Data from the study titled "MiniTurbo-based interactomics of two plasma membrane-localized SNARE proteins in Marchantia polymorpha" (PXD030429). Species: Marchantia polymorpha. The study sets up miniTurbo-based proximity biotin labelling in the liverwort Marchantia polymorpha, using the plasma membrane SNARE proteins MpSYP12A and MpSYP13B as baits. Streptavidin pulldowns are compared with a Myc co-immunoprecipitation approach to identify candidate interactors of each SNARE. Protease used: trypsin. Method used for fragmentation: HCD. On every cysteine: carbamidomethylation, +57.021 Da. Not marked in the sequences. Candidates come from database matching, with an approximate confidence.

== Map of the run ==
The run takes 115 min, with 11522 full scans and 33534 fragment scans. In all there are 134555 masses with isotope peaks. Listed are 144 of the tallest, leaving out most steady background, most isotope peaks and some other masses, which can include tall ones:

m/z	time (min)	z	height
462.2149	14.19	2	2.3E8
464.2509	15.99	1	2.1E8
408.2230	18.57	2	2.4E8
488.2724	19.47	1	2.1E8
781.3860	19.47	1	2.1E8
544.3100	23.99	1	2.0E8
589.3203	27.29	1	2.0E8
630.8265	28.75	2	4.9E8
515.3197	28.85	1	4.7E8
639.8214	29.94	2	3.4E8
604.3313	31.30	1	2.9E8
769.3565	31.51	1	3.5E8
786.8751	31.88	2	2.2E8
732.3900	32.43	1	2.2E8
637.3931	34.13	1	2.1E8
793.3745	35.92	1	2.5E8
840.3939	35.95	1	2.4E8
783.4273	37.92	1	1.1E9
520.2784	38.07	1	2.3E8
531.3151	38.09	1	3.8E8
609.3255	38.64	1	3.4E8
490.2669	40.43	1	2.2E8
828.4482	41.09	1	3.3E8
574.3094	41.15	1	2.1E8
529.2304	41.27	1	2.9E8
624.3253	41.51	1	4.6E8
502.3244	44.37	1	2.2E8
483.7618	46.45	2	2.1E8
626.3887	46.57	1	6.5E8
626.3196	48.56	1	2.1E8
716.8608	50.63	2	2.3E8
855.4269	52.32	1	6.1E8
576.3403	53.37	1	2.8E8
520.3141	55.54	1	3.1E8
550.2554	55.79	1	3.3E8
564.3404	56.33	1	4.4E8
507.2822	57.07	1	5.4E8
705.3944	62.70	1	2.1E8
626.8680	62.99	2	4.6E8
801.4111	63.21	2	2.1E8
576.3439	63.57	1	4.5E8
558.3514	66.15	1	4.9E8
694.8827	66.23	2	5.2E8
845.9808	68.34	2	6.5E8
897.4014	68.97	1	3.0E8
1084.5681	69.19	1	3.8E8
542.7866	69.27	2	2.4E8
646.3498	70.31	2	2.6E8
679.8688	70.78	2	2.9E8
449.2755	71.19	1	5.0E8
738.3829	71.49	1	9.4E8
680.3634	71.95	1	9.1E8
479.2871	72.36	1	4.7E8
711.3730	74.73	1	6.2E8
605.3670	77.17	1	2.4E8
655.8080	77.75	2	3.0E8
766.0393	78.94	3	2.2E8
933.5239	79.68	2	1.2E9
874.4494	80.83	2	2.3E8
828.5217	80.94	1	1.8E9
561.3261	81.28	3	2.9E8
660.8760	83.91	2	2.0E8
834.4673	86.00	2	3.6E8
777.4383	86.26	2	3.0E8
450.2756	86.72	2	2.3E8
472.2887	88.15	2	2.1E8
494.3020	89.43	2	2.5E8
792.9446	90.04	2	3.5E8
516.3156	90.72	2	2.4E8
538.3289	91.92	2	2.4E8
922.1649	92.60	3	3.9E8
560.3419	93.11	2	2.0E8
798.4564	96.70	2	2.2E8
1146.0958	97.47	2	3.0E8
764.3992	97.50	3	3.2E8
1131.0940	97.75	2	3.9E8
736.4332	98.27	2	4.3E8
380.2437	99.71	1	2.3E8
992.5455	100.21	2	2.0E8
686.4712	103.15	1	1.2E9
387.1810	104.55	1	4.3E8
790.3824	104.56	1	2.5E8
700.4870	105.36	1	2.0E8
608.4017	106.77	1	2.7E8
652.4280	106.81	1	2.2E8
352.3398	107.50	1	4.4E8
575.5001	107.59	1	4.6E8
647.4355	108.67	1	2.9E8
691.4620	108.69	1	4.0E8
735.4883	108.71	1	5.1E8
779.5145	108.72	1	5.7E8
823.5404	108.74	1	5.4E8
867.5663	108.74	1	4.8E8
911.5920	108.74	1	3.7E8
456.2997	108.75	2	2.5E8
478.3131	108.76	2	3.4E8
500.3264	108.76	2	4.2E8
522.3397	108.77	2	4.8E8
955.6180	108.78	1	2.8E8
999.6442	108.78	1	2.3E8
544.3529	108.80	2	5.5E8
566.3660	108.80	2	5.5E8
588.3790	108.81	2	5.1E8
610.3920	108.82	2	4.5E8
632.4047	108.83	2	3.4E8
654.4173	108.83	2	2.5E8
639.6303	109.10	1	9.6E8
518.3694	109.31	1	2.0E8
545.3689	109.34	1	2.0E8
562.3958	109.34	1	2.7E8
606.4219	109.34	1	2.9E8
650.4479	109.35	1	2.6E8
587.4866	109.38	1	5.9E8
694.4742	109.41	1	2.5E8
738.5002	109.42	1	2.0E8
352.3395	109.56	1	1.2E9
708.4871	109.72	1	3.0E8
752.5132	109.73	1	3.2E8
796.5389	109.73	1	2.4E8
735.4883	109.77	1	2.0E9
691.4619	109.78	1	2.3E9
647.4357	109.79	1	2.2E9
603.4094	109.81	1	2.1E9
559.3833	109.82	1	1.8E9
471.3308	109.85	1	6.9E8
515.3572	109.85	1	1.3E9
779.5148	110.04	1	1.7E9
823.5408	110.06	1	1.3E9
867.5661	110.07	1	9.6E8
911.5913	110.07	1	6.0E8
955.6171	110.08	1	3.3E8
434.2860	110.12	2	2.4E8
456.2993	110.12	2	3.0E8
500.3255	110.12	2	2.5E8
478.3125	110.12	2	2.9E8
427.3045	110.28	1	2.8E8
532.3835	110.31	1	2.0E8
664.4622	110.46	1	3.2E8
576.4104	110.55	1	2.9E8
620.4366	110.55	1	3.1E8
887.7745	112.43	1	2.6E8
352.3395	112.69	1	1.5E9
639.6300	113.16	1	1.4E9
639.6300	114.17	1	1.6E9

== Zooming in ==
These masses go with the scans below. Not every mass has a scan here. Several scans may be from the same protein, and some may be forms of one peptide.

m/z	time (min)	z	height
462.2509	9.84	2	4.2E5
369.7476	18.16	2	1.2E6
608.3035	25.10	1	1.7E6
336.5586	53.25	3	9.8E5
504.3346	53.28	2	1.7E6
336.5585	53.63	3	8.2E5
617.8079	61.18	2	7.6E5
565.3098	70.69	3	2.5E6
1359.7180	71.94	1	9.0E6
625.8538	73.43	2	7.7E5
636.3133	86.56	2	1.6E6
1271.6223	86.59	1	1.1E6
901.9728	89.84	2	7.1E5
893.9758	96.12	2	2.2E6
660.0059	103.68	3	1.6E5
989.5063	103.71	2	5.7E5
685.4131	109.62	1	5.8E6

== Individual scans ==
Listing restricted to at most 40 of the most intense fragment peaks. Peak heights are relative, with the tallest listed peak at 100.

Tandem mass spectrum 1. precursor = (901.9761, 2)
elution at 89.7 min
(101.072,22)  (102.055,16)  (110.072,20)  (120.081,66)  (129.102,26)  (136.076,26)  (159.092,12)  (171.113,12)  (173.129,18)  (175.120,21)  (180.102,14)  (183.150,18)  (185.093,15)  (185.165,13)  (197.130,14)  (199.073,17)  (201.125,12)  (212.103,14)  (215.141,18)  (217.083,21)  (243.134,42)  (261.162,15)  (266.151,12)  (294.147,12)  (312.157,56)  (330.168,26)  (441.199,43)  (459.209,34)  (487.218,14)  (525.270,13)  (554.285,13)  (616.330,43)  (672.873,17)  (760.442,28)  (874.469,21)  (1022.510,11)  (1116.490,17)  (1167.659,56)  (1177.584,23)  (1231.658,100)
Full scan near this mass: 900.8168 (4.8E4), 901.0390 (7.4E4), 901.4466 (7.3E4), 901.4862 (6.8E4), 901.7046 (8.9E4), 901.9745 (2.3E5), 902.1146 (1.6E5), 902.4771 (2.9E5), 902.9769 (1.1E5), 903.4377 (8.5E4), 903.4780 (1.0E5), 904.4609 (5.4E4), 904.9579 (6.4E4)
Fragment matches:
175.12	y1
760.44	y6
1231.66	y10
616.33	y10^2
672.87	y11^2
217.08	b2
330.17	b3
459.21	b4
1167.66	y10-CH4SO
199.07	b2-H2O
312.16	b3-H2O
441.20	b4-H2O
554.29	b5-H2O
102.06	a1
173.13	int. SI-CO
201.13	int. SI
212.10	int. NP
215.14	int. IE-CO
243.13	int. IE
261.16	int. LF
120.08	imm F
Assignment: ESIELPLM(+15.99)NPELFVR, very strong
Source protein: AAA+ ATPase domain-containing protein (AXG93_2550s1050, A0A176VLC5)

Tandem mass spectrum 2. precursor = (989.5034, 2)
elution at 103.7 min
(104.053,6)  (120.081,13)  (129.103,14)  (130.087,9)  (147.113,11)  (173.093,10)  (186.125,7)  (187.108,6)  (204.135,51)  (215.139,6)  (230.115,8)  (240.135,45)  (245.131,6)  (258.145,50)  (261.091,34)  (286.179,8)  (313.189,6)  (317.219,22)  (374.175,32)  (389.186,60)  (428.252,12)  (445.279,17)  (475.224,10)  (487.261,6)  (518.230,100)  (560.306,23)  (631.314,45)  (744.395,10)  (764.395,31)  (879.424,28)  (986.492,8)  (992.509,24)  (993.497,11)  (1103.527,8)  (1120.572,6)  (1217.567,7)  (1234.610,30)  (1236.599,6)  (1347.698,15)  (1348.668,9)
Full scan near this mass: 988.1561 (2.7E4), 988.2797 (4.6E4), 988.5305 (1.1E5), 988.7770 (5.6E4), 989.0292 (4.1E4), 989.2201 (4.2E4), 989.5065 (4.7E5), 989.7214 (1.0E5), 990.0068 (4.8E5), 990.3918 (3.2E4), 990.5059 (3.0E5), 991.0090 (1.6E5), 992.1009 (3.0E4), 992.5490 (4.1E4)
Fragment matches:
147.11	y1
204.14	y2
317.22	y3
445.28	y4
560.31	y5
764.40	y7
879.42	y8
992.51	y9
1120.57	y10
1234.61	y11
1347.70	y12
258.15	b2
389.19	b3
518.23	b4
631.31	b5
744.40	b6
986.49	b8
129.10	y1-H2O
130.09	y1-NH3
186.13	y2-H2O
187.11	y2-NH3
428.25	y4-NH3
240.14	b2-H2O
245.13	int. LM
261.09	int. ME
374.18	int. LME
487.26	int. LMEL
104.05	imm M
120.08	imm F
Assignment: (+43.01)-TLMELLNQLDGFDQLGK, strong
Source protein: AAA+ ATPase domain-containing protein (AXG93_2550s1050, A0A176VLC5)

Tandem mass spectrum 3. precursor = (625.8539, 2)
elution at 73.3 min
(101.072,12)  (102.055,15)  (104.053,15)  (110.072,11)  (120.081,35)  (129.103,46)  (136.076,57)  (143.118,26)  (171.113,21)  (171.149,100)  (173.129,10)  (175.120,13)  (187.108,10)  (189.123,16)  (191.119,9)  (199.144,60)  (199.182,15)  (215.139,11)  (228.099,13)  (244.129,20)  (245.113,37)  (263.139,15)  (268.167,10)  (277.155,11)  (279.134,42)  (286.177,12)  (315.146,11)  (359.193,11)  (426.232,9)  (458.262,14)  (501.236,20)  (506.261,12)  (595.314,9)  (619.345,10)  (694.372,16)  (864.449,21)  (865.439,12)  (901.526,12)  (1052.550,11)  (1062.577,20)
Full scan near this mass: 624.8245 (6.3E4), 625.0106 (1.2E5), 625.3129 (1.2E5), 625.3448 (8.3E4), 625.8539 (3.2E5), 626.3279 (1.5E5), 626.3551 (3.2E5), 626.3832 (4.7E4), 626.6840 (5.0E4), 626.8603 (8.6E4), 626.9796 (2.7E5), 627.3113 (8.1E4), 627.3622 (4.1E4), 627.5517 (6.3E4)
Fragment matches:
189.12	y2
595.31	y5
694.37	y6
1052.55	y10
199.14	b2
286.18	b3
1062.58	b10
171.11	y2-H2O
268.17	b3-H2O
426.23	b5-H2O
171.15	a2
359.19	int. SSAI
506.26	int. VDKY
136.08	imm Y
Assignment: VVSSAIVDKYIG, moderate
Source protein: AAA+ ATPase domain-containing protein (AXG93_2550s1050, A0A176VLC5), if the peptide is right

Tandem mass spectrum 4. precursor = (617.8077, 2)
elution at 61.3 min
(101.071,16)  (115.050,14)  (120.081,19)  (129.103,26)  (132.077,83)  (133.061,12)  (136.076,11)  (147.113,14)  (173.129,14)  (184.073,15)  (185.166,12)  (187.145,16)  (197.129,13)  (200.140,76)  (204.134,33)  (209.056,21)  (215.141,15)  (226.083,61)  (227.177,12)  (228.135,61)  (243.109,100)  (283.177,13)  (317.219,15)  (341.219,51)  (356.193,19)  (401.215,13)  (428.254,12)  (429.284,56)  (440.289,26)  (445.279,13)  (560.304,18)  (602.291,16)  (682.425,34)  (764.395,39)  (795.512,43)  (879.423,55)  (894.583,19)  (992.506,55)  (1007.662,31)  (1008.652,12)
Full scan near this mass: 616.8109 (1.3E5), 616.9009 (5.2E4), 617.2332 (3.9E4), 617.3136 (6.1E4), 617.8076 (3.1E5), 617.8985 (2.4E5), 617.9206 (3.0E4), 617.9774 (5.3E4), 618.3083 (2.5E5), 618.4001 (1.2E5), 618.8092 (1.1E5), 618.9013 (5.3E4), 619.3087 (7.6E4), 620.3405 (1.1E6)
Compared with scan 2, this peptide measures about 743.39 Da lighter. The peaks in common include scan 2's y1, y2, y3, y4, y5, y7, y8 and y9.
Fragment matches:
147.11	y1
204.13	y2
317.22	y3
445.28	y4
560.30	y5
764.40	y7
879.42	y8
992.51	y9
243.11	b2
356.19	b3
129.10	y1-H2O
428.25	y4-NH3
226.08	b2-NH3
101.07	imm Q
120.08	imm F
Assignment: NQLDGFDQLGK, very strong
Source protein: AAA+ ATPase domain-containing protein (AXG93_2550s1050, A0A176VLC5)

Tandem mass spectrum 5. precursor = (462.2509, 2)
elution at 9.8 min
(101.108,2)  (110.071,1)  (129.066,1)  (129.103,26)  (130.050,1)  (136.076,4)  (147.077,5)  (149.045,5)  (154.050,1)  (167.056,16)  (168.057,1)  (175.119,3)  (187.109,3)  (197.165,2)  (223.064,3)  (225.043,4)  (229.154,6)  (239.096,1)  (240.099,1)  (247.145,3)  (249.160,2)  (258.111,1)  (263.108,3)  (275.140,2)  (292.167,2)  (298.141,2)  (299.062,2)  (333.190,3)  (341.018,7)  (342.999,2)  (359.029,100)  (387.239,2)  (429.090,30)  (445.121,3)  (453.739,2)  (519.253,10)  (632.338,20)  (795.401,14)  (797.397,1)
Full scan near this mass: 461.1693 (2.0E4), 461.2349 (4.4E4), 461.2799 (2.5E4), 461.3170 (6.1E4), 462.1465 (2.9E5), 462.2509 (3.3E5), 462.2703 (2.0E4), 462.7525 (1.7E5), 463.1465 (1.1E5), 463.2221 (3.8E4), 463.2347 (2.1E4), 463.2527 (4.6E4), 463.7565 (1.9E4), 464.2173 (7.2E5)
Fragment matches:
175.12	y1
333.19	y3
519.25	y5
632.34	y6
795.40	y7
292.17	b2
275.14	b2-NH3
387.24	b3-H2O
101.11	a1
453.74	precursor-NH3^2
136.08	imm Y
Assignment: KYIGESAR, very strong
Source protein: AAA+ ATPase domain-containing protein (AXG93_2550s1050, A0A176VLC5)

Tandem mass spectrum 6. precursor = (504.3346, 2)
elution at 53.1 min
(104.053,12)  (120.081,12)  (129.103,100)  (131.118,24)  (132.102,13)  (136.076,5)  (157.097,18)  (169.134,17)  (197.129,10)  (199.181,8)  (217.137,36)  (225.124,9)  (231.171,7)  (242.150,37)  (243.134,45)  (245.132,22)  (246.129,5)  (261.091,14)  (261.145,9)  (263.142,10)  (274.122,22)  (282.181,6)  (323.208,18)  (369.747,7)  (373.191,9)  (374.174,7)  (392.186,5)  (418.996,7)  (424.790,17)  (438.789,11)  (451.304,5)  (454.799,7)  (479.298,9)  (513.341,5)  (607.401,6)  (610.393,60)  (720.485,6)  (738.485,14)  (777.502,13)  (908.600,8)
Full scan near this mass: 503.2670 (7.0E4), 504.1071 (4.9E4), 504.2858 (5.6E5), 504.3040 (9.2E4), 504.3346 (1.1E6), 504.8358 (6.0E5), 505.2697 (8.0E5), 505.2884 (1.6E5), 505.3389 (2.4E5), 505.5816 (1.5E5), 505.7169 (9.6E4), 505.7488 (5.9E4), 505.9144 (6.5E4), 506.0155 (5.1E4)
Fragment matches:
132.10	y1
231.17	y2
513.34	y5
610.39	y6
738.49	y7
369.75	y7^2
908.60	y9
454.80	y9^2
157.10	b2
720.49	b7
777.50	b8
438.79	b9^2
129.10	a2
323.21	int. KPP
451.30	int. KPPK
479.30	int. PPKGV
Assignment: VGIKPPKGVL, very strong
Source protein: AAA+ ATPase domain-containing protein (AXG93_2550s1050, A0A176VLC5)

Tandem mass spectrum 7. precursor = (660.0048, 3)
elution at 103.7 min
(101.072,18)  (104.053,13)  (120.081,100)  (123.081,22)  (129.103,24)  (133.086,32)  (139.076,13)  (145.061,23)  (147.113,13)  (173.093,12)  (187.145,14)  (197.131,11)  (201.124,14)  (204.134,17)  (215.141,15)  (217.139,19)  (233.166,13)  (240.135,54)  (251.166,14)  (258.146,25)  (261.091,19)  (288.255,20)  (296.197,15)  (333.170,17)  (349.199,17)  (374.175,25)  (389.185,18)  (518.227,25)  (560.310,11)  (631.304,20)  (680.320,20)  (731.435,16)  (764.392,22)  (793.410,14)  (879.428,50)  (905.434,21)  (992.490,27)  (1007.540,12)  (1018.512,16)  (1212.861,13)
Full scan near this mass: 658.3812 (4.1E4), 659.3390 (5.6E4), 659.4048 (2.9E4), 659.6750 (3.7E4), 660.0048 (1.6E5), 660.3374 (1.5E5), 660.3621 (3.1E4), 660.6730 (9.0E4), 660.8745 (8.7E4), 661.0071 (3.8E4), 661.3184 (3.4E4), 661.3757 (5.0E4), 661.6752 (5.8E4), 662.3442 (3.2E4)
Same neutral mass as scan 2, at another charge and at about the same time. Shared peaks include that scan's b4, b5, y1, y2, y5, y7, y8 and y9.
Fragment matches:
147.11	y1
204.13	y2
560.31	y5
764.39	y7
879.43	y8
992.49	y9
145.06	b1
258.15	b2
389.19	b3
518.23	b4
631.30	b5
129.10	y1-H2O
240.14	b2-H2O
261.09	int. ME
374.18	int. LME
101.07	imm Q
104.05	imm M
120.08	imm F
Assignment: (+43.01)-TLMELLNQLDGFDQLGK, strong
Source protein: AAA+ ATPase domain-containing protein (AXG93_2550s1050, A0A176VLC5)

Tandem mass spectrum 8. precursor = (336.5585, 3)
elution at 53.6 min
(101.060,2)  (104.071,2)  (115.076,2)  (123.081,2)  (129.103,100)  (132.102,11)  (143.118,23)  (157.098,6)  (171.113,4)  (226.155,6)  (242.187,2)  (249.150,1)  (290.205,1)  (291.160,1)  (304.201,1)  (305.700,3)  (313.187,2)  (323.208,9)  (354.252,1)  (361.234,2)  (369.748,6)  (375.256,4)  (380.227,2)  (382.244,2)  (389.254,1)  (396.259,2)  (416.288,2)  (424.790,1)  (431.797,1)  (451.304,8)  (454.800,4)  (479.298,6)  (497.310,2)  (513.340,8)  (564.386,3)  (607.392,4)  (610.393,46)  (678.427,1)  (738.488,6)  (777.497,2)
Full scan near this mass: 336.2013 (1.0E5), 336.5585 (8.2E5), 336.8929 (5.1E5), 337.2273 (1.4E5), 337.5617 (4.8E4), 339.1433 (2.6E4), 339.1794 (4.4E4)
Same neutral mass as scan 6, at another charge. Recurring here: that scan's b2, b8, y1, y5, y6, y7, y7^2 and y9^2.
Fragment matches:
132.10	y1
416.29	y4
513.34	y5
610.39	y6
305.70	y6^2
738.49	y7
369.75	y7^2
454.80	y9^2
157.10	b2
777.50	b8
389.25	b8^2
361.23	y7-NH3^2
129.10	a2
242.19	a3
143.12	int. GI-CO
171.11	int. GI
226.16	int. KP
323.21	int. KPP
380.23	int. PPKG
382.24	int. PKGV
396.26	int. GIKP
451.30	int. KPPK
479.30	int. PPKGV
Assignment: VGIKPPKGVL, very strong
Source protein: AAA+ ATPase domain-containing protein (AXG93_2550s1050, A0A176VLC5)

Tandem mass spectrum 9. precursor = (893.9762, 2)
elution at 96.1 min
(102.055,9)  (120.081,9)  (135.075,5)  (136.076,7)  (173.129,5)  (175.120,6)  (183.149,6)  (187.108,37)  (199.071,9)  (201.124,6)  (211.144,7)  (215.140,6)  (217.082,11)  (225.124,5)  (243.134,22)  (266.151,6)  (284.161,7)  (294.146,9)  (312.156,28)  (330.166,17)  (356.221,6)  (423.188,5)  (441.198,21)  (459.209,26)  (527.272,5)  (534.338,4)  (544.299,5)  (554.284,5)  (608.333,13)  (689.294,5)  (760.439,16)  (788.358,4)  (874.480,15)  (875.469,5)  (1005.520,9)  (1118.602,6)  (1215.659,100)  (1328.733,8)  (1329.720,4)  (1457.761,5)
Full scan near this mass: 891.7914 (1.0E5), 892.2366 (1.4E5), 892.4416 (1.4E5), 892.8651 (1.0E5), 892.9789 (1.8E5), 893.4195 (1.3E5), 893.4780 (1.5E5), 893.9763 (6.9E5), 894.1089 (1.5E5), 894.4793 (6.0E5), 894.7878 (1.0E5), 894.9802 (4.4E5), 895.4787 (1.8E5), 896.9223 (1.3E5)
Relative to scan 1, this peptide measures about 16.00 Da lighter. Shared peaks include scan 1's b2, b3, b4, y1 and y6. Moved by the same mass, divided by the ion's charge: scan 1's y10 to 1215.66, y10^2 to 608.33.
Fragment matches:
175.12	y1
534.34	y4
760.44	y6
874.48	y7
1005.52	y8
1118.60	y9
1215.66	y10
608.33	y10^2
1328.73	y11
217.08	b2
330.17	b3
459.21	b4
199.07	b2-H2O
312.16	b3-H2O
441.20	b4-H2O
554.28	b5-H2O
102.06	a1
173.13	int. SI-CO
183.15	int. LP-CO
201.12	int. SI
211.14	int. LP
215.14	int. IE-CO
225.12	int. IE-H2O
243.13	int. IE
356.22	int. IEL
120.08	imm F
Assignment: ESIELPLMNPELFVR, very strong
Source protein: AAA+ ATPase domain-containing protein (AXG93_2550s1050, A0A176VLC5)

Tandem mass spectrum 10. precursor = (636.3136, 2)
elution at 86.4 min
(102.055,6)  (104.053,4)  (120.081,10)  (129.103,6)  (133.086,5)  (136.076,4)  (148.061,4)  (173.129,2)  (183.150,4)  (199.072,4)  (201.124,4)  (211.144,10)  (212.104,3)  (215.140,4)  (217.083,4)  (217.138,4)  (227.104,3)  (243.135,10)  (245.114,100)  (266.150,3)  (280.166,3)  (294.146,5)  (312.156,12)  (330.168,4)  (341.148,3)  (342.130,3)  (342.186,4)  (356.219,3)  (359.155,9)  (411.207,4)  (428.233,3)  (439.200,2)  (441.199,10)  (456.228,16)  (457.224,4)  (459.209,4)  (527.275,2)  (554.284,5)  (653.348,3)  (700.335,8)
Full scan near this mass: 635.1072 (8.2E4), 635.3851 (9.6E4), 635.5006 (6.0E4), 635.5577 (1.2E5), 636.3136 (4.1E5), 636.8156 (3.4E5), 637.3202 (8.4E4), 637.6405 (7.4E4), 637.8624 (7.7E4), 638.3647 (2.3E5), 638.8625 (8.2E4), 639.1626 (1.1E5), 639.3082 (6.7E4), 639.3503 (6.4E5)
Relative to scan 9, this peptide measures about 515.33 Da lighter. Shared peaks include that scan's b2, b3 and b4. Shifted by that mass: scan 9's y6 to 245.11 (y2 here), y7 to 359.16 (y3 here), y10 to 700.34 (y6 here).
Fragment matches:
148.06	y1
245.11	y2
359.16	y3
700.34	y6
217.08	b2
330.17	b3
459.21	b4
227.10	y2-H2O
341.15	y3-H2O
342.13	y3-NH3
199.07	b2-H2O
312.16	b3-H2O
441.20	b4-H2O
554.28	b5-H2O
102.06	a1
173.13	int. SI-CO
183.15	int. LP-CO
201.12	int. SI
211.14	int. LP
212.10	int. NP
215.14	int. IE-CO
243.14	int. IE
342.19	int. PLM
356.22	int. IEL
456.23	int. PLMN
104.05	imm M
Assignment: ESIELPLMNPE, very strong
Source protein: AAA+ ATPase domain-containing protein (AXG93_2550s1050, A0A176VLC5)

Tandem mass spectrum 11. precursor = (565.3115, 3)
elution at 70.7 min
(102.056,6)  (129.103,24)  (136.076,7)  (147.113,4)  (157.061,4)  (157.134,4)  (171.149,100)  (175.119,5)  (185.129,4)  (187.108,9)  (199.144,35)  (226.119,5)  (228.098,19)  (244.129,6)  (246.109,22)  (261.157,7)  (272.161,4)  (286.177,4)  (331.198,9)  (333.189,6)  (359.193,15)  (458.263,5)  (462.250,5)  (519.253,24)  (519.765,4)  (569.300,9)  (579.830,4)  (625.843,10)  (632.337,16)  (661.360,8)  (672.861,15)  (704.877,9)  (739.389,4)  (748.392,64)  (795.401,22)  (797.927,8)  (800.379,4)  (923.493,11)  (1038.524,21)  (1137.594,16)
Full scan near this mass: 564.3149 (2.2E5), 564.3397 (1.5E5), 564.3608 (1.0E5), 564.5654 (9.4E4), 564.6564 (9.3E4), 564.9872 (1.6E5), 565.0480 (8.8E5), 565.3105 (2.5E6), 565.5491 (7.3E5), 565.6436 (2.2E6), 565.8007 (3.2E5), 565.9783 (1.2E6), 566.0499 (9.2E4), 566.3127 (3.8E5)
Against scan 5, the neutral mass is about 770.43 Da heavier. The peaks in common include that scan's y1, y3, y5, y6 and y7.
Fragment matches:
175.12	y1
333.19	y3
519.25	y5
632.34	y6
795.40	y7
923.49	y8
462.25	y8^2
1038.52	y9
519.77	y9^2
1137.59	y10
569.30	y10^2
625.84	y11^2
661.36	y12^2
704.88	y13^2
748.39	y14^2
797.93	y15^2
199.14	b2
286.18	b3
739.39	y14-H2O^2
579.83	b11-NH3^2
672.86	b13-NH3^2
171.15	a2
157.13	int. AI-CO
185.13	int. AI
187.11	int. VS
228.10	int. SSA-H2O
244.13	int. DK
246.11	int. SSA
272.16	int. SAI
359.19	int. SSAI
102.06	imm E
136.08	imm Y
Assignment: VVSSAIVDKYIGESAR, very strong
Source protein: AAA+ ATPase domain-containing protein (AXG93_2550s1050, A0A176VLC5)

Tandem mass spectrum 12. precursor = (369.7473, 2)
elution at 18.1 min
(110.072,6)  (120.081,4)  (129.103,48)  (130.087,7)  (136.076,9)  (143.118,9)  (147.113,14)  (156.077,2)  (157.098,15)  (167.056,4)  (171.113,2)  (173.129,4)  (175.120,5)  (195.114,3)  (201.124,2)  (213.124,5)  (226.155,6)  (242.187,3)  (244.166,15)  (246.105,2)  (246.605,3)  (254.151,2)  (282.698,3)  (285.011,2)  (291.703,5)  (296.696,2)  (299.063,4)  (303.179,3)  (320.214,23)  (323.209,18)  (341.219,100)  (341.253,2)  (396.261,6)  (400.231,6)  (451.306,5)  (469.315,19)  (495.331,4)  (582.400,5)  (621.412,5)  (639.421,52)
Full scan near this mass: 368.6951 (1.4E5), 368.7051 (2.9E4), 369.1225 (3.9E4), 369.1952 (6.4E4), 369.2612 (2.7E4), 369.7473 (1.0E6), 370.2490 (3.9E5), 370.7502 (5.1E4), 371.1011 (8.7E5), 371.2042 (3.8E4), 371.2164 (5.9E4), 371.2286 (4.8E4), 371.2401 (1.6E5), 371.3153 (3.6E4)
Relative to scan 8, the neutral mass is about 269.17 Da lighter. Recurring here: that scan's b2. Shifted by that mass, divided by the ion's charge: that scan's y4 to 147.11 (y1 here), y5 to 244.17 (y2 here), y6 to 341.22 (y3 here), y7 to 469.32 (y4 here), y9^2 to 320.21 (y6^2 here).
Fragment matches:
147.11	y1
244.17	y2
341.22	y3
469.32	y4
582.40	y5
291.70	y5^2
639.42	y6
320.21	y6^2
157.10	b2
495.33	b5
296.70	b6^2
130.09	y1-NH3
226.16	y2-H2O
323.21	y3-H2O
451.31	y4-H2O
129.10	a2
242.19	a3
143.12	int. GI-CO
171.11	int. GI
195.11	int. PP
396.26	int. GIKP
Assignment: VGIKPPK, very strong
Source protein: AAA+ ATPase domain-containing protein (AXG93_2550s1050, A0A176VLC5)

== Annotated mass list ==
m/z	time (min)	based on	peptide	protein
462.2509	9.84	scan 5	KYIGESAR	AAA+ ATPase domain-containing protein (A0A176VLC5)
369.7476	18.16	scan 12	VGIKPPK	AAA+ ATPase domain-containing protein (A0A176VLC5)
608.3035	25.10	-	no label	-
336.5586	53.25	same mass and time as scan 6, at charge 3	VGIKPPKGVL	AAA+ ATPase domain-containing protein (A0A176VLC5)
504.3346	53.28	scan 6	VGIKPPKGVL	AAA+ ATPase domain-containing protein (A0A176VLC5)
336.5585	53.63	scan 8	VGIKPPKGVL	AAA+ ATPase domain-containing protein (A0A176VLC5)
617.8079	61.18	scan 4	NQLDGFDQLGK	AAA+ ATPase domain-containing protein (A0A176VLC5)
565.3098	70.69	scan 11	VVSSAIVDKYIGESAR	AAA+ ATPase domain-containing protein (A0A176VLC5)
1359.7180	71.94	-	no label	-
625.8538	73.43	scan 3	VVSSAIVDKYIG (uncertain)	AAA+ ATPase domain-containing protein (A0A176VLC5), if the peptide is right
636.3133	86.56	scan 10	ESIELPLMNPE	AAA+ ATPase domain-containing protein (A0A176VLC5)
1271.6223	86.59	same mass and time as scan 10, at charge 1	ESIELPLMNPE	AAA+ ATPase domain-containing protein (A0A176VLC5)
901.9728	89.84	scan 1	ESIELPLM(+15.99)NPELFVR	AAA+ ATPase domain-containing protein (A0A176VLC5)
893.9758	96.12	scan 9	ESIELPLMNPELFVR	AAA+ ATPase domain-containing protein (A0A176VLC5)
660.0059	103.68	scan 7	(+43.01)-TLMELLNQLDGFDQLGK	AAA+ ATPase domain-containing protein (A0A176VLC5)
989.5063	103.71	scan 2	(+43.01)-TLMELLNQLDGFDQLGK	AAA+ ATPase domain-containing protein (A0A176VLC5)
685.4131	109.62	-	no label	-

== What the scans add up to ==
- Scans 1, 2, 4, 5, 6, 7, 8, 9, 10, 11 and 12: 8 peptides of AAA+ ATPase domain-containing protein (AXG93_2550s1050, A0A176VLC5). These scans cover residues 201-225, 252-267 and 310-326 of its 447 residues. Scan 3 may belong here too.